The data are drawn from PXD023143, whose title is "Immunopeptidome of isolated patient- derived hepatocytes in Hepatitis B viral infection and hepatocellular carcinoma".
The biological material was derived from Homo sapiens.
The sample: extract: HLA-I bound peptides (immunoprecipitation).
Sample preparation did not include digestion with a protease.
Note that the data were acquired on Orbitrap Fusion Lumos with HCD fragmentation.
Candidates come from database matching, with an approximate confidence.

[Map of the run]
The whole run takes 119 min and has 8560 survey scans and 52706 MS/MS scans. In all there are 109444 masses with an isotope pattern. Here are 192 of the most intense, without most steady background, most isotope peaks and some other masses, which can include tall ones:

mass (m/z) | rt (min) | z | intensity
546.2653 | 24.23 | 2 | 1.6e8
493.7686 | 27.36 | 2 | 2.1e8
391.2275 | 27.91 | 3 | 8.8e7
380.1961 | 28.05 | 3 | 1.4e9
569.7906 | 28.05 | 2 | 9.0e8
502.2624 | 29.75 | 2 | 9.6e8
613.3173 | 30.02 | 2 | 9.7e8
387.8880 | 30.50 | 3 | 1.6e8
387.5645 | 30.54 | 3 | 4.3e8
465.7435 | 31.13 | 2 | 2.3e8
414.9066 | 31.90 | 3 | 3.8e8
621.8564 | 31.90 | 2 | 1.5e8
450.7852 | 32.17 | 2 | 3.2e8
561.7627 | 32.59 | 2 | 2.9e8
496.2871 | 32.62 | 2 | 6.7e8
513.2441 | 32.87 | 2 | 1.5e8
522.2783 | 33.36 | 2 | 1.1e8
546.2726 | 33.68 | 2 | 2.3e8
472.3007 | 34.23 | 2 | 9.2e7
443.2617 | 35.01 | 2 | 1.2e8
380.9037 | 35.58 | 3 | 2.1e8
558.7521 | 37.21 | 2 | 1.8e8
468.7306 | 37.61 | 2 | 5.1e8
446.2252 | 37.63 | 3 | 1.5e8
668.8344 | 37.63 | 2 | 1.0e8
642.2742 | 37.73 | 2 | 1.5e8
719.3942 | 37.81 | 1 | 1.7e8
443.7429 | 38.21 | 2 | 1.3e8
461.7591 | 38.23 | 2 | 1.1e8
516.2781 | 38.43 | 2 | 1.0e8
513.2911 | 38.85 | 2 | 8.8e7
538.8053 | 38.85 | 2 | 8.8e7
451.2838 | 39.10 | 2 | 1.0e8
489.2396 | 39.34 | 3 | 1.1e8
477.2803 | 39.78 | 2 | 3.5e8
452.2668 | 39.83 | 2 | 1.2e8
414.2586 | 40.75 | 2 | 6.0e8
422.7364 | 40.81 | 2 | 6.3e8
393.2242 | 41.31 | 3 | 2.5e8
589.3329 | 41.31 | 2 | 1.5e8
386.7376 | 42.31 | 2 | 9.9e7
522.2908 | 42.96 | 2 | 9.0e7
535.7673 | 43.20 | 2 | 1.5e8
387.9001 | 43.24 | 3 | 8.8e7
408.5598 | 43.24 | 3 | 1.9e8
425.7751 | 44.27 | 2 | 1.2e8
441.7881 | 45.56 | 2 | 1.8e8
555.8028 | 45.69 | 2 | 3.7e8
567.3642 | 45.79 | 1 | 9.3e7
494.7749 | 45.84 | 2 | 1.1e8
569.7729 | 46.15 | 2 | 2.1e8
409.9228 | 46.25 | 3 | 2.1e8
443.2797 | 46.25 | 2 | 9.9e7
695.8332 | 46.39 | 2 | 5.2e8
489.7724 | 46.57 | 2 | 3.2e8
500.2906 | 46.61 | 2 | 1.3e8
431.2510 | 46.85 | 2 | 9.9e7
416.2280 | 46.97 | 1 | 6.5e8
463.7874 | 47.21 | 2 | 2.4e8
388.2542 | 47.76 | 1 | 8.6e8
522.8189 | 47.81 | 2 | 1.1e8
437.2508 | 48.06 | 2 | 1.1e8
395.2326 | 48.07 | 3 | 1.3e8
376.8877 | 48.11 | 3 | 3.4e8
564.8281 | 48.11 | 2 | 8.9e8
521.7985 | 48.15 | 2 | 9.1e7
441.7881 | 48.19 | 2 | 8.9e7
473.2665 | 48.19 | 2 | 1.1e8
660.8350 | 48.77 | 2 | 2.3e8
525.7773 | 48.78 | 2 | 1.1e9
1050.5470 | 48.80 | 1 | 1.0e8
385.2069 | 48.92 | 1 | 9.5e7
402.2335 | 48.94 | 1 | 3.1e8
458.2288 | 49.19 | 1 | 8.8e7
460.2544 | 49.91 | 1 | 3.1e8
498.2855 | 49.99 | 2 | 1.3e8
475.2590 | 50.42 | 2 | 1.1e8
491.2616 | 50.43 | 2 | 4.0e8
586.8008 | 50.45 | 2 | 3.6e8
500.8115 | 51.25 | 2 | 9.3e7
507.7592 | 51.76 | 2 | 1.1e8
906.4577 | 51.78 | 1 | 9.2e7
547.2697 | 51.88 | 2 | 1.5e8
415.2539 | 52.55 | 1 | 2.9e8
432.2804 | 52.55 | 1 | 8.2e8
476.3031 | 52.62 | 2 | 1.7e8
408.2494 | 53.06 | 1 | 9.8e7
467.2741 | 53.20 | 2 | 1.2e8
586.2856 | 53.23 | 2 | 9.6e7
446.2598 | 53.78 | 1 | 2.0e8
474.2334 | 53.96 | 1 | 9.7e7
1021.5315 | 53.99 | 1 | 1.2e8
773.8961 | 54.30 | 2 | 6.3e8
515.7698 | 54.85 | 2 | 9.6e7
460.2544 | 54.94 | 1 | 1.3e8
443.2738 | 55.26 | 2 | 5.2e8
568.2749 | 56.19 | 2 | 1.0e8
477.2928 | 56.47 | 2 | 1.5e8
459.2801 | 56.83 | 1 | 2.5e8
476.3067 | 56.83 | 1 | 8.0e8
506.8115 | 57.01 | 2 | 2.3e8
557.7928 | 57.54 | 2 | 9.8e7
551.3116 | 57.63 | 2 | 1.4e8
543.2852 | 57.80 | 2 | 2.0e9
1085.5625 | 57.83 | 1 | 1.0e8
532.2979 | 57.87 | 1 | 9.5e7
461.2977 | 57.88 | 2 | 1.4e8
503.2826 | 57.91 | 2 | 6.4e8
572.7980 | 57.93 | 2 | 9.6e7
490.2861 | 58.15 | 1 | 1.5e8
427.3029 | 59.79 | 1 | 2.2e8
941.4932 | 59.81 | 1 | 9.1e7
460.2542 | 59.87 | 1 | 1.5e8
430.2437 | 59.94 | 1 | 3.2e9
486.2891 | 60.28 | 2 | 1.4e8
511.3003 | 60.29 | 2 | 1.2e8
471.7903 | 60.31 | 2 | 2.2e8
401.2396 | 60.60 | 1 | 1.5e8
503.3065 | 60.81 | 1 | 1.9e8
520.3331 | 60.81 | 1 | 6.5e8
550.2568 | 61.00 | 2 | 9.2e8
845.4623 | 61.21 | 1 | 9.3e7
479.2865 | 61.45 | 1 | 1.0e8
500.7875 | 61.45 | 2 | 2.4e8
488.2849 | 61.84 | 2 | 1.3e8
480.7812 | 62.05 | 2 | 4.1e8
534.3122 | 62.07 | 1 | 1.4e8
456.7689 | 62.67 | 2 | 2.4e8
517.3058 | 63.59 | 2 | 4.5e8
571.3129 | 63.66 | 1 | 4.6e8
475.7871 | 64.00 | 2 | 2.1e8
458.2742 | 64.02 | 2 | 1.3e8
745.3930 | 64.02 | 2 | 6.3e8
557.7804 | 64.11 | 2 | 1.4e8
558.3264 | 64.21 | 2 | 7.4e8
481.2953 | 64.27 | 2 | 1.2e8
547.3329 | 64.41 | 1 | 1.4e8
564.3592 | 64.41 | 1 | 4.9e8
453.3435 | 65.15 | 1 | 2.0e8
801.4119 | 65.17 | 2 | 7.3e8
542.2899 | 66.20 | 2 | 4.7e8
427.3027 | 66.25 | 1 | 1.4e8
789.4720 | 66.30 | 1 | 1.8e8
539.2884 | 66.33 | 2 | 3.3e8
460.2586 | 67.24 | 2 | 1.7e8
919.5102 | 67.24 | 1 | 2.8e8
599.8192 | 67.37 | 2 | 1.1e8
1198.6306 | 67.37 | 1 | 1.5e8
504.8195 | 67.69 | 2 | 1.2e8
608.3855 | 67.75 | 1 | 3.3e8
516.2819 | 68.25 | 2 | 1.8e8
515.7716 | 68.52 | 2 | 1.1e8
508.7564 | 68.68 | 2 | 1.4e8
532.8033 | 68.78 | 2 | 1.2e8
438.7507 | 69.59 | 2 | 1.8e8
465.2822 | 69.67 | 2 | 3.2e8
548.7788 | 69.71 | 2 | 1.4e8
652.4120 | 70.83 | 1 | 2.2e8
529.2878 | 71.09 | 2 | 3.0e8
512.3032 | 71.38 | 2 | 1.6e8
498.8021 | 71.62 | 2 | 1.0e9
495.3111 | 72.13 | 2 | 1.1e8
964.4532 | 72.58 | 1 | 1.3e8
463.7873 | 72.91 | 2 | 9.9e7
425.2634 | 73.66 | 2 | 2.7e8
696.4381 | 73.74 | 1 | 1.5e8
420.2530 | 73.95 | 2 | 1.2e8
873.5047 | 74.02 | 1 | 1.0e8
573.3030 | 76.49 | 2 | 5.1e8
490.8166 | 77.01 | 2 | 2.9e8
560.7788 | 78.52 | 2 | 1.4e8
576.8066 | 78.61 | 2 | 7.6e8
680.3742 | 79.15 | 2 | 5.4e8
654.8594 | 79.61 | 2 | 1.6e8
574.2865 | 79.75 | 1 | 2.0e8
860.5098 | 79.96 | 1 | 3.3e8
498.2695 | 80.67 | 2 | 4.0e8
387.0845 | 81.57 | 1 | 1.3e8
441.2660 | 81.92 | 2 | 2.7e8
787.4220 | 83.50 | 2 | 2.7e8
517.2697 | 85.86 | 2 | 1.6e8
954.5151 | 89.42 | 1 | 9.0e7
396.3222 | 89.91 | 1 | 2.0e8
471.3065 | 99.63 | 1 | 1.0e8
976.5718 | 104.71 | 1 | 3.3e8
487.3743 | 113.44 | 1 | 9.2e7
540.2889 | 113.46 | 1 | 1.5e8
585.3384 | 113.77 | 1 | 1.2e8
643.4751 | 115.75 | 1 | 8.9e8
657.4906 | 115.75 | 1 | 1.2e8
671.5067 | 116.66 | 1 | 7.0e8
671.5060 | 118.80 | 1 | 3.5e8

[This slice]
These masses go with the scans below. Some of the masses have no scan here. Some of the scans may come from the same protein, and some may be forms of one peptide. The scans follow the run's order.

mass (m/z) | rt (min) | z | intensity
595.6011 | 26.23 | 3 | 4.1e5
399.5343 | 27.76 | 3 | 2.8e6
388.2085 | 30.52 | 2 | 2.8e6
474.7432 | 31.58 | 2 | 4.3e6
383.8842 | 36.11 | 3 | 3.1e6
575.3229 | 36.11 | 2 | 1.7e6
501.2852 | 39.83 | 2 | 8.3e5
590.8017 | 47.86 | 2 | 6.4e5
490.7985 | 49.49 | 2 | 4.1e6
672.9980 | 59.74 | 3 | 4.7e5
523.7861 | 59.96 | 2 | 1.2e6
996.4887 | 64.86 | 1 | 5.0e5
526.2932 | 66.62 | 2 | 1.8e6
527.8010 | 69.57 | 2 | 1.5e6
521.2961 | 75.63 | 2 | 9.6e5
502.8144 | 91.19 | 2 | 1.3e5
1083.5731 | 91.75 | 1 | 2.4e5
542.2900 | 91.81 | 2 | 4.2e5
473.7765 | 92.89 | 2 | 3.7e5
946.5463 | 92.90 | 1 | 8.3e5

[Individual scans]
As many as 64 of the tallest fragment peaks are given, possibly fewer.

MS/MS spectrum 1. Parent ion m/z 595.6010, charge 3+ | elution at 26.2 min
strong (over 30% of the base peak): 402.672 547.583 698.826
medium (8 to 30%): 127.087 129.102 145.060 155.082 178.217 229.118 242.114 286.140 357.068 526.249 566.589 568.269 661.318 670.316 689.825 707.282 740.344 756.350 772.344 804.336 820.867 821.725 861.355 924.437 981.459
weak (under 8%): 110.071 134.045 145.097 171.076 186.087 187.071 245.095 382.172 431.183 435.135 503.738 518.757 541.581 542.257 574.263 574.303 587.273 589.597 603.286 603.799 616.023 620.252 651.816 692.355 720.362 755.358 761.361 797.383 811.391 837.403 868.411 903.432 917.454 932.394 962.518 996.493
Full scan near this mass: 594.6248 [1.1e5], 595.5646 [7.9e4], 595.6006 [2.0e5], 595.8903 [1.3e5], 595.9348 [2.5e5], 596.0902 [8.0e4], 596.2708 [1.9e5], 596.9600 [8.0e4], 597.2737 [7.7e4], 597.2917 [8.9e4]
Best match: unidentified

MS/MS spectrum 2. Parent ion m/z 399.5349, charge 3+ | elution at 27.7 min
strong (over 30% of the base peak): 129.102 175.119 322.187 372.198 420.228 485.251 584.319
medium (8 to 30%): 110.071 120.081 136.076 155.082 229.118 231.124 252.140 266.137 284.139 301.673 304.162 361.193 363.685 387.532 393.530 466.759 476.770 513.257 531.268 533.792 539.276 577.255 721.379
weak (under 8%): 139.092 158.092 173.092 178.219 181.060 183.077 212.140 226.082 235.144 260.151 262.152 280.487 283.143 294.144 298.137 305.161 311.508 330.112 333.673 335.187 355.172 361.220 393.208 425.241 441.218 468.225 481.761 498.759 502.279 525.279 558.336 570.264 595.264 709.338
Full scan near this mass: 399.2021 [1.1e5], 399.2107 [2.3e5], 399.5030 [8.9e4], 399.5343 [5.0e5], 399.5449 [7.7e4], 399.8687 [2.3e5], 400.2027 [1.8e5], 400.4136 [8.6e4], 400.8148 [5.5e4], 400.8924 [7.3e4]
Best match: EAM[+15.9949]KHVYFR
P(correct): 0.99
Could also be: none in contention
Identified fragments: 110.07: immonium H; 120.08: immonium F; 136.08: immonium Y; 158.09: y1-NH3; 173.09: a2; 175.12: y1; 183.08: b2-H2O; 298.14: b5-H2O++; 305.16: y2-NH3; 322.19: y2; 330.11: b3-H2O; 361.19: y5++; 393.53: prec-H2O+++; 425.24: y6++; 466.76: y7-CH4SO++; 468.23: y3-NH3; 485.25: y3; 498.76: y7++; 584.32: y4; 595.26: b5-H2O; 721.38: y5

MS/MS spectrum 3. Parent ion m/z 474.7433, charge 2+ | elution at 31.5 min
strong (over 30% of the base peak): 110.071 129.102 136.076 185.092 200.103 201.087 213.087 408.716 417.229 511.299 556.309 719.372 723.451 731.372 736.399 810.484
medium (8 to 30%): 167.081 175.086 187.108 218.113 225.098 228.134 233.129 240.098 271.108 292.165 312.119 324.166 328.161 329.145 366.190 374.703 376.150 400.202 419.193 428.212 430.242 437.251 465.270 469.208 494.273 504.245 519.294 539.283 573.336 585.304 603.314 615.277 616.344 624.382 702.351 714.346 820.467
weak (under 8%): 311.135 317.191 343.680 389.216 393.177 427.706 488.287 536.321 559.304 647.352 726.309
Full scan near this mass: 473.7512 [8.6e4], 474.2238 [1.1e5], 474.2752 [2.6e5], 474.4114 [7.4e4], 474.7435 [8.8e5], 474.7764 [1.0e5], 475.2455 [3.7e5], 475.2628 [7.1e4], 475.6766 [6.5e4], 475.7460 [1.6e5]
Best match: DPYKVQQA
P(correct): 0.99
Could also be: none in contention
Identified fragments: 136.08: immonium Y; 185.09: a2; 200.10: y2-H2O; 201.09: y2-NH3; 213.09: b2; 218.11: y2; 228.13: internal VQ; 292.17: internal YK; 328.16: y3-H2O; 329.15: y3-NH3; 366.19: b6++; 376.15: b3; 389.22: internal PYK; 408.72: y7-NH3++; 417.23: y7++; 428.21: y4-NH3; 488.29: internal PYKV; 504.25: b4; 519.29: internal YKVQ; 556.31: y5-NH3; 573.34: y5; 585.30: b5-H2O; 603.31: b5; 616.34: internal PYKVQ; 714.35: b6-NH3; 719.37: y6-NH3; 731.37: b6; 736.40: y6

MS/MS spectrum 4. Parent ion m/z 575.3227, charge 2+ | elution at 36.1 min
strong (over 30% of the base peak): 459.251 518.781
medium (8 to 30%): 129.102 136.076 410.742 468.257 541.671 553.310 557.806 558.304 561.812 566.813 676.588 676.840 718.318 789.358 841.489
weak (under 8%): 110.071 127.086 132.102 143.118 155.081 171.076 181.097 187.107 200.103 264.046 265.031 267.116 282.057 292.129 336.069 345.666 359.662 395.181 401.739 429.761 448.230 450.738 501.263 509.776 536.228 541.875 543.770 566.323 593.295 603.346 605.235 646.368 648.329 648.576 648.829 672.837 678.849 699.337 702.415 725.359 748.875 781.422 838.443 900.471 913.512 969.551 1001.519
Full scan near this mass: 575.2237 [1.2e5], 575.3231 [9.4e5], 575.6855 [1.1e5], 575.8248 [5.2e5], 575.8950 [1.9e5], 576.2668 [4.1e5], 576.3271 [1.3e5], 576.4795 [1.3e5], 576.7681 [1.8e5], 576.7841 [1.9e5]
Best match: YQRVVRDTI
P(correct): 0.99
Could also be: none in contention
Identified fragments: 132.10: y1; 136.08: immonium Y; 292.13: b2; 401.74: b6++; 429.76: y7++; 448.23: b3; 450.74: b7-NH3++; 459.25: b7++; 501.26: b8-NH3++; 509.78: b8++; 566.81: prec-NH3++; 603.35: y5; 646.37: b5; 702.42: y6; 841.49: y7-NH3; 900.47: b7-NH3; 969.55: y8-NH3; 1001.52: b8-NH3

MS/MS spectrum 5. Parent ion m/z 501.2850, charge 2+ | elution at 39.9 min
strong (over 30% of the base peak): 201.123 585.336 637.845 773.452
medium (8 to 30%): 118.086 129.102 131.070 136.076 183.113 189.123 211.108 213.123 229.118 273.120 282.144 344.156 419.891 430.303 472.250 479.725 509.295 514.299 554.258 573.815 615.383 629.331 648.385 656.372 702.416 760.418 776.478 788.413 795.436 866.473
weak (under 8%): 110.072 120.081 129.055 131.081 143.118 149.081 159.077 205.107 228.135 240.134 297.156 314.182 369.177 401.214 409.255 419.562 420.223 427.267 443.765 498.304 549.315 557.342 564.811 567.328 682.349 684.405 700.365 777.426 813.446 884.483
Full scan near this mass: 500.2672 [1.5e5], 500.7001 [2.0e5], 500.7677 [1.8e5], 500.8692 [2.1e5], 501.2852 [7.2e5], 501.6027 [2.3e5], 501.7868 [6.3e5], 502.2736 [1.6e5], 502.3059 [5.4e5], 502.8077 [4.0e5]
Best match: EVASGQKIAV
P(correct): 0.99
Could also be: none in contention
Identified fragments: 118.09: y1; 131.08: internal AS-CO; 159.08: internal AS; 189.12: y2; 201.12: a2; 211.11: b2-H2O; 229.12: b2; 273.12: internal SGQ; 282.14: b3-H2O; 314.18: internal GQK; 344.16: internal ASGQ; 369.18: b4-H2O; 401.21: internal SGQK; 427.27: internal GQKI; 430.30: y4; 554.26: b6-H2O; 615.38: y6; 682.35: b7-H2O; 684.41: y7-H2O; 700.37: b7; 702.42: y7; 773.45: y8; 795.44: b8-H2O; 813.45: b8; 866.47: b9-H2O; 884.48: b9

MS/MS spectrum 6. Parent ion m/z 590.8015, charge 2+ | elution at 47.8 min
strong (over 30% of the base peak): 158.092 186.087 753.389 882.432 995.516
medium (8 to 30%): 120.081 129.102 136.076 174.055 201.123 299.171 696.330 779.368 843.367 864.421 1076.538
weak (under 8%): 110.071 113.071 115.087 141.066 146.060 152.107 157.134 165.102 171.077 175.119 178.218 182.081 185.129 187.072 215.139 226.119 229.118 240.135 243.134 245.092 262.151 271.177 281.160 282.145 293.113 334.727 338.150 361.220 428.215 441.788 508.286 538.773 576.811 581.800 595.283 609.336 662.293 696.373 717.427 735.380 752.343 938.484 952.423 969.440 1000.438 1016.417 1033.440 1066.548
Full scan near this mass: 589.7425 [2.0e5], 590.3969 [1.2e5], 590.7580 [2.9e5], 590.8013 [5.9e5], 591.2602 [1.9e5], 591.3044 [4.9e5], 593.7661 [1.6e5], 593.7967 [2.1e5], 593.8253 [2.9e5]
Best match: NALEGSTFVSR
P(correct): 0.99
Could also be: none in contention
Identified fragments: 120.08: immonium F; 157.13: internal AL-CO; 158.09: a2; 175.12: y1; 185.13: internal AL; 186.09: b2; 187.07: internal EG; 215.14: internal LE-CO; 243.13: internal LE; 262.15: y2; 271.18: a3; 281.16: b3-H2O; 282.15: b3-NH3; 299.17: b3; 361.22: y3; 428.22: b4; 508.29: y4; 581.80: prec-H2O++; 609.34: y5; 696.37: y6; 735.38: y7-H2O; 753.39: y7; 864.42: y8-H2O; 882.43: y8; 995.52: y9; 1066.55: y10

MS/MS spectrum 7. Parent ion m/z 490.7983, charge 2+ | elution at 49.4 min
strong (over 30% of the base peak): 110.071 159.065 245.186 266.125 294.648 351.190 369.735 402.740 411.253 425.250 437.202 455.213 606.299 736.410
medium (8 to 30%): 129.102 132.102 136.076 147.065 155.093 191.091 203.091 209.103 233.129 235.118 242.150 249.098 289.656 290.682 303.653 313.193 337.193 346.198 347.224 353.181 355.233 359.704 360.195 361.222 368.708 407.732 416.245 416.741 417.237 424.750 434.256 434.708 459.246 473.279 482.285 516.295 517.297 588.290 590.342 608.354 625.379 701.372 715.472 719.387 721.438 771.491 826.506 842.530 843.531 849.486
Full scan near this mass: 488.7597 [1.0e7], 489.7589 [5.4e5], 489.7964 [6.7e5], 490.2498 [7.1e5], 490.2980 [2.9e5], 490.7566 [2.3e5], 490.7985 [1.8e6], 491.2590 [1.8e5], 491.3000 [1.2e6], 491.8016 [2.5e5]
Best match: HQKTLQLL
P(correct): 0.99
Could also be: none in contention
Identified fragments: 110.07: immonium H; 132.10: y1; 245.19: y2; 249.10: b2-NH3; 266.13: b2; 355.23: y3-H2O; 359.70: b6-H2O++; 360.20: b6-NH3++; 368.71: b6++; 416.25: b7-H2O++; 416.74: b7-NH3++; 425.25: b7++; 482.29: prec-NH3++; 590.34: b5-H2O; 608.35: b5; 715.47: y6; 719.39: b6-NH3; 736.41: b6; 826.51: y7-NH3; 843.53: y7

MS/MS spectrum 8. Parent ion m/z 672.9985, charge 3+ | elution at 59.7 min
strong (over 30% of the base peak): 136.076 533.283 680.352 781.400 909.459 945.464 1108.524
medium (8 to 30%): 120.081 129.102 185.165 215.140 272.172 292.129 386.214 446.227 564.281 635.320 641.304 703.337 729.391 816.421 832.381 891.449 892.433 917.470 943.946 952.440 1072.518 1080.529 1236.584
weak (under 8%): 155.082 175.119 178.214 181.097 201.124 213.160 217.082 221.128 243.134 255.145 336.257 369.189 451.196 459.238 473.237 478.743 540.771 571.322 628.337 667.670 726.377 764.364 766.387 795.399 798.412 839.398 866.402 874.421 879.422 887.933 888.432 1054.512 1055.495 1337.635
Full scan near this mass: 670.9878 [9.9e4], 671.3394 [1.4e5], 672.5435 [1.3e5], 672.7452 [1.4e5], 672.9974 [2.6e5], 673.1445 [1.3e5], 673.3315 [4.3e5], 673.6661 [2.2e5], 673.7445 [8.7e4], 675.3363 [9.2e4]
Best match: IEGRTATSEYQTFFNPR
P(correct): 0.99
Could also be: none in contention
Identified fragments: 120.08: immonium F; 136.08: immonium Y; 175.12: y1; 215.14: a2; 217.08: internal SE; 243.13: b2; 255.15: y2-NH3; 272.17: y2; 292.13: internal YQ; 369.19: y3-NH3; 386.21: y3; 446.23: y7-H2O++; 473.24: b9++; 533.28: y4; 628.34: b6; 680.35: y5; 729.39: b7; 781.40: y6; 798.41: b8-H2O; 816.42: b8; 879.42: y15-NH3++; 887.93: y15++; 888.43: y15++ iso1; 891.45: y7-H2O; 892.43: y7-NH3; 909.46: y7; 917.47: a9; 943.95: y16-NH3++; 945.46: b9; 1054.51: y8-H2O; 1055.50: y8-NH3; 1072.52: y8; 1080.53: a10; 1108.52: b10; 1236.58: b11; 1337.64: b12

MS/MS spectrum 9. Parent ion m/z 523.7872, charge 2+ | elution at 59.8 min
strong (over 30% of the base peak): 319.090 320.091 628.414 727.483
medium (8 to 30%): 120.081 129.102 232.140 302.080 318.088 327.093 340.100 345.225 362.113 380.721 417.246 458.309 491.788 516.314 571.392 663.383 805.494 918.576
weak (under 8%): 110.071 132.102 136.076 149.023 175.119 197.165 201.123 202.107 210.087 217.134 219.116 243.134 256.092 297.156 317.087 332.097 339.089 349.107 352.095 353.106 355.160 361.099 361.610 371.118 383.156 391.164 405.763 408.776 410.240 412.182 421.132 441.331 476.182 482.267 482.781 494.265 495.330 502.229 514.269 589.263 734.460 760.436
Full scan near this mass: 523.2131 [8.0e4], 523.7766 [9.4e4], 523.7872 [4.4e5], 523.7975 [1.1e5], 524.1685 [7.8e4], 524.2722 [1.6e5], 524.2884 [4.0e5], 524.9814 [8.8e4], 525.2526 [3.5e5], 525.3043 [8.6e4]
Best match: DGM[+15.9949]VGLIIGR
P(correct): 0.99
Could also be: none in contention
Identified fragments: 175.12: y1; 232.14: y2; 256.09: b3-CH4SO; 302.08: b3-H2O; 320.09: b3; 345.23: y3; 355.16: b4-CH4SO; 412.18: b5-CH4SO; 458.31: y4; 476.18: b5; 491.79: prec-CH4SO++; 571.39: y5; 589.26: b6; 628.41: y6; 727.48: y7

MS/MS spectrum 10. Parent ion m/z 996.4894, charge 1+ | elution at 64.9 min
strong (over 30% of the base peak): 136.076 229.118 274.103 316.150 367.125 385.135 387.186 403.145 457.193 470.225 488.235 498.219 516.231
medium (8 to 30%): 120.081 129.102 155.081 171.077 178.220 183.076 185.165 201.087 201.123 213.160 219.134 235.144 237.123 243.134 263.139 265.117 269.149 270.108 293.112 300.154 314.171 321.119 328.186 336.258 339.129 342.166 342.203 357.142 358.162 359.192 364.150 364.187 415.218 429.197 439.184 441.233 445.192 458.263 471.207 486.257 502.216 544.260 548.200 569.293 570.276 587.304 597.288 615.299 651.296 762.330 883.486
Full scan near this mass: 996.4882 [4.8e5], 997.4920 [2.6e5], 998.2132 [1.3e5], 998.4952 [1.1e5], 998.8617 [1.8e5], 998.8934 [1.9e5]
Best match: EASDLVYTV
P(correct): 0.99
Could also be: none in contention
Identified fragments: 136.08: immonium Y; 201.09: b2; 201.12: y2-H2O; 219.13: y2; 274.10: internal ASD; 316.15: internal SDL; 328.19: internal DLV; 364.19: y3-H2O; 385.14: b4-H2O; 387.19: internal ASDL; 403.15: b4; 415.22: internal SDLV; 488.24: a5; 498.22: b5-H2O; 516.23: b5; 587.30: a6; 597.29: b6-H2O; 615.30: b6

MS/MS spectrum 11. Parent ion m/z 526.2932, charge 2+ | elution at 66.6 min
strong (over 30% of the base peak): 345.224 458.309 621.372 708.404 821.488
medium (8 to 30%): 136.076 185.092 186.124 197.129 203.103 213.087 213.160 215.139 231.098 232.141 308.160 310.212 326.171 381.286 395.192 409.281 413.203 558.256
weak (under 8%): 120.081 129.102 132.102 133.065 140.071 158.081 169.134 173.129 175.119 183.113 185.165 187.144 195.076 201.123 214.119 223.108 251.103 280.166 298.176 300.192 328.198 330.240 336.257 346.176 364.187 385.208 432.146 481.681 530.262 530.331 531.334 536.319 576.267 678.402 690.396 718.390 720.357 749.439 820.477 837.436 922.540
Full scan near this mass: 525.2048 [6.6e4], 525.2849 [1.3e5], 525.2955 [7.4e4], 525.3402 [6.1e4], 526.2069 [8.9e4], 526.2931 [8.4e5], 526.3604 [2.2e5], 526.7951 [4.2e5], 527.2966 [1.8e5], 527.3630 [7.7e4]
Best match: ETLSYLLGR
P(correct): 0.99
Could also be: none in contention
Identified fragments: 136.08: immonium Y; 173.13: internal LS-CO; 175.12: y1; 183.11: internal LS-H2O; 187.14: internal TL-CO; 197.13: internal TL-H2O; 201.12: internal LS; 203.10: a2; 213.09: b2-H2O; 215.14: internal TL; 223.11: internal SY-CO; 231.10: b2; 232.14: y2; 251.10: internal SY; 326.17: b3-H2O; 328.20: y3-NH3; 345.22: y3; 346.18: internal LSY-H2O; 364.19: internal LSY; 413.20: b4-H2O; 458.31: y4; 576.27: b5-H2O; 621.37: y5; 690.40: y6-H2O; 708.40: y6; 821.49: y7; 922.54: y8

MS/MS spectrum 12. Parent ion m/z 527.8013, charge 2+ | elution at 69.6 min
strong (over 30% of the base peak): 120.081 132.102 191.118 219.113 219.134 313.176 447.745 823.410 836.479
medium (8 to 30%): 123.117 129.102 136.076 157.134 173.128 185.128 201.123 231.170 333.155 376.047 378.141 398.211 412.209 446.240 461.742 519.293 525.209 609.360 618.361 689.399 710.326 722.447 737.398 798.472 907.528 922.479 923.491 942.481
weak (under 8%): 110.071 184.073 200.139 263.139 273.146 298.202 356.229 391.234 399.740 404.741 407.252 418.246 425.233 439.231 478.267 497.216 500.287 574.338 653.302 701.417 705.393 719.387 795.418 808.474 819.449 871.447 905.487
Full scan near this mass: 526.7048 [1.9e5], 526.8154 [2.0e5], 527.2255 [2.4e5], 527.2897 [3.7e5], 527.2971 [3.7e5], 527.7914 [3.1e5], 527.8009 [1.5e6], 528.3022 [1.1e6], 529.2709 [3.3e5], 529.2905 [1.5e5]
Best match: FANLKYVSL
P(correct): 0.99
Could also be: none in contention
Identified fragments: 120.08: immonium F; 132.10: y1; 136.08: immonium Y; 191.12: a2; 201.12: y2-H2O; 219.11: b2; 219.13: y2; 263.14: internal YV; 333.16: b3; 356.23: internal NLK; 391.23: internal KYV; 418.25: a4; 446.24: b4; 478.27: internal KYVS; 519.29: prec-NH3++; 574.34: b5; 609.36: y5; 719.39: b6-H2O; 722.45: y6; 737.40: b6; 905.49: b8-H2O; 907.53: y8; 923.49: b8

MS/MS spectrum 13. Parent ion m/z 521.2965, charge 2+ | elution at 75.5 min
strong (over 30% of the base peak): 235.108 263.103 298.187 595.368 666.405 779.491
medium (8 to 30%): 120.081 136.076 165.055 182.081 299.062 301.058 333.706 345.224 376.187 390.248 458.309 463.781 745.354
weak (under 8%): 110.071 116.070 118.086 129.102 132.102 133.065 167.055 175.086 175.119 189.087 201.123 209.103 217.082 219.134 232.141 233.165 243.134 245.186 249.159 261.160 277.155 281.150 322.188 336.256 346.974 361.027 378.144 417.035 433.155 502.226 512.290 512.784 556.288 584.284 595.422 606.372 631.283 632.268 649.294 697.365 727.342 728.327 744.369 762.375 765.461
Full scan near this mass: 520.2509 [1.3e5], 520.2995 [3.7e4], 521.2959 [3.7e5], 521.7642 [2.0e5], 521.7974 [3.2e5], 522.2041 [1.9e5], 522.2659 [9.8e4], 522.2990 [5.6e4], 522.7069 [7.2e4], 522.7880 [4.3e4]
Best match: DFIAHLLGR
P(correct): 0.99
Could also be: none in contention
Identified fragments: 110.07: immonium H; 120.08: immonium F; 175.12: y1; 209.10: internal AH; 232.14: y2; 233.17: internal FI-CO; 235.11: a2; 261.16: internal FI; 263.10: b2; 298.19: y5++; 322.19: internal IAH; 333.71: y6++; 345.22: y3; 376.19: b3; 390.25: y7++; 458.31: y4; 463.78: y8++; 512.29: prec-H2O++; 512.78: prec-NH3++; 556.29: a5; 584.28: b5; 595.37: y5; 666.41: y6; 697.37: b6; 779.49: y7

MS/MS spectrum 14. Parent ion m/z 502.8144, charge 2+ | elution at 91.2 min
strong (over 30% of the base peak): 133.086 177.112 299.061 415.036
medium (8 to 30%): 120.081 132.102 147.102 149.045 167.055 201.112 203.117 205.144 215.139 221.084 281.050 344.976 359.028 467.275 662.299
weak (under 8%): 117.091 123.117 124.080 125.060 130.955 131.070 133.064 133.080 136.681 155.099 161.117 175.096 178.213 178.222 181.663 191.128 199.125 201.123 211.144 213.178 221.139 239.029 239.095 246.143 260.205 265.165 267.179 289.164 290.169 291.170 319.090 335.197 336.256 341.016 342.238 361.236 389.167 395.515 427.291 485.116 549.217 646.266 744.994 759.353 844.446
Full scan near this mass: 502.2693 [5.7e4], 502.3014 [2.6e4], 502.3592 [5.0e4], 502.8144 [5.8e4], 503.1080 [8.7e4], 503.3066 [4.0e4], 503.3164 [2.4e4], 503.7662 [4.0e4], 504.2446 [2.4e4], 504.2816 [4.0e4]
Best match: unknown

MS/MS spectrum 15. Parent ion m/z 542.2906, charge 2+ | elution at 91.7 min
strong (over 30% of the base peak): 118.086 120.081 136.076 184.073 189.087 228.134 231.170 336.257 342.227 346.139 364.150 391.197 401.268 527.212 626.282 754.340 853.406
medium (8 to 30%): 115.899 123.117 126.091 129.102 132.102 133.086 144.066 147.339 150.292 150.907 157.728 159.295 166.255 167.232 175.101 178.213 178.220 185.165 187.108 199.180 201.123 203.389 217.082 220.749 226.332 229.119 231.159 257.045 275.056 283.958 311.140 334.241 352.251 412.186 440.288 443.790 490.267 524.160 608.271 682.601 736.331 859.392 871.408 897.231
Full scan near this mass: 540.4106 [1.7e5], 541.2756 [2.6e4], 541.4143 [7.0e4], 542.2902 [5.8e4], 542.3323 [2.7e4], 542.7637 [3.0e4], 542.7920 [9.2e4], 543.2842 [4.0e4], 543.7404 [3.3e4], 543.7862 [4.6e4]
Best match: DTFYVQVLV
P(correct): 0.99
Could also be: none in contention
Identified fragments: 118.09: y1; 120.08: immonium F; 136.08: immonium Y; 189.09: a2; 217.08: b2; 228.13: internal VQ; 231.17: y2; 311.14: internal FY; 346.14: b3-H2O; 364.15: b3; 391.20: internal YVQ; 412.19: internal TFY; 440.29: y4-H2O; 490.27: internal YVQV; 527.21: b4; 608.27: b5-H2O; 626.28: b5; 736.33: b6-H2O; 754.34: b6; 853.41: b7

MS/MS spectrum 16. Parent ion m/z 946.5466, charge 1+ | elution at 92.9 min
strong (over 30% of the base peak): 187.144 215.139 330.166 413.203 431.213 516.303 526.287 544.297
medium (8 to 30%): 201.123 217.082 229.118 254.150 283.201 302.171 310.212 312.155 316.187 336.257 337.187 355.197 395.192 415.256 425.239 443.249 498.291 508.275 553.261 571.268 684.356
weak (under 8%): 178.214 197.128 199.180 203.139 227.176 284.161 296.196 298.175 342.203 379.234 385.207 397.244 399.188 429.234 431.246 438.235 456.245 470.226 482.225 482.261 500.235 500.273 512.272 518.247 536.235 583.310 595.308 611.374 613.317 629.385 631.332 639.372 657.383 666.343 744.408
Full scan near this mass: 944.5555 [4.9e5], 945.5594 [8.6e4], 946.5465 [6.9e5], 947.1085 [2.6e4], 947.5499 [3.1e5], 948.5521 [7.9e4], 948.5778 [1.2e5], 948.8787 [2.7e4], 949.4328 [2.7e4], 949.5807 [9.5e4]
Best match: TITDIISAL
P(correct): 0.99
Could also be: none in contention
Identified fragments: 187.14: a2; 199.18: internal II-CO; 201.12: internal IS; 203.14: y2; 215.14: b2; 217.08: internal TD; 227.18: internal II; 229.12: internal DI; 312.16: internal ITD-H2O; 316.19: b3; 330.17: internal ITD; 342.20: internal DII; 413.20: b4-H2O; 429.23: internal DIIS; 431.21: b4; 443.25: internal ITDI; 516.30: a5; 526.29: b5-H2O; 544.30: b5; 629.39: a6; 639.37: b6-H2O; 657.38: b6; 744.41: b7

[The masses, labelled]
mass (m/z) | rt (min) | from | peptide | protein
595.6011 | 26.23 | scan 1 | not assigned | -
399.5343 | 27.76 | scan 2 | EAM[+15.9949]KHVYFR | CDK17
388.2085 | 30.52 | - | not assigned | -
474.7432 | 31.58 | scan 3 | DPYKVQQA | KHSRP (or a close relative)
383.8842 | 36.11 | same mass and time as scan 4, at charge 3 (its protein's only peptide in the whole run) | YQRVVRDTI | MAT1A (rests on one peptide)
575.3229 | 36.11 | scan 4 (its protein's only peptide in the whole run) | YQRVVRDTI | MAT1A (rests on one peptide)
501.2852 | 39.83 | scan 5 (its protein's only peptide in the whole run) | EVASGQKIAV | CEP120 (rests on one peptide)
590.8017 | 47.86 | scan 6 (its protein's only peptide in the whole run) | NALEGSTFVSR | ZNF7 (rests on one peptide)
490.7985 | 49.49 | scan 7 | HQKTLQLL | STAT5A (or a close relative)
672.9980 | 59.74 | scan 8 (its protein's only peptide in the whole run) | IEGRTATSEYQTFFNPR | F2 (rests on one peptide)
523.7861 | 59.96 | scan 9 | DGM[+15.9949]VGLIIGR | KHSRP
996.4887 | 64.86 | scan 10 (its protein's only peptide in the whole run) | EASDLVYTV | NUGGC (rests on one peptide)
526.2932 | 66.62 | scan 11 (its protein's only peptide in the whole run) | ETLSYLLGR | ARG1 (rests on one peptide)
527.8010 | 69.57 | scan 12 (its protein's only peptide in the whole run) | FANLKYVSL | SLC35A3 (rests on one peptide)
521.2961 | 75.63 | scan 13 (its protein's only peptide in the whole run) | DFIAHLLGR | GGNBP2 (rests on one peptide)
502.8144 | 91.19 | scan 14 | not assigned | -
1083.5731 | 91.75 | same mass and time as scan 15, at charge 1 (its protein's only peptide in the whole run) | DTFYVQVLV | TMEM41B (rests on one peptide)
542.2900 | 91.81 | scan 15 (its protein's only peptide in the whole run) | DTFYVQVLV | TMEM41B (rests on one peptide)
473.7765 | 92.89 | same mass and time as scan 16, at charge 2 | TITDIISAL | STAT5A (or a close relative)
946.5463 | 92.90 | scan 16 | TITDIISAL | STAT5A (or a close relative)

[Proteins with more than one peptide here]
- Scans 3 and 9: 2 peptides of Far upstream element-binding protein 2 (KHSRP, Q92945). These scans cover residues 153-162 and 288-295 of its 711 residues. 1 of the peptides could also come from a close relative.
- Scans 7 and 16: 2 peptides of Signal transducer and activator of transcription 5A (STAT5A, P42229). These scans cover residues 233-240 and 319-327 of its 794 residues. Each could also come from a close relative.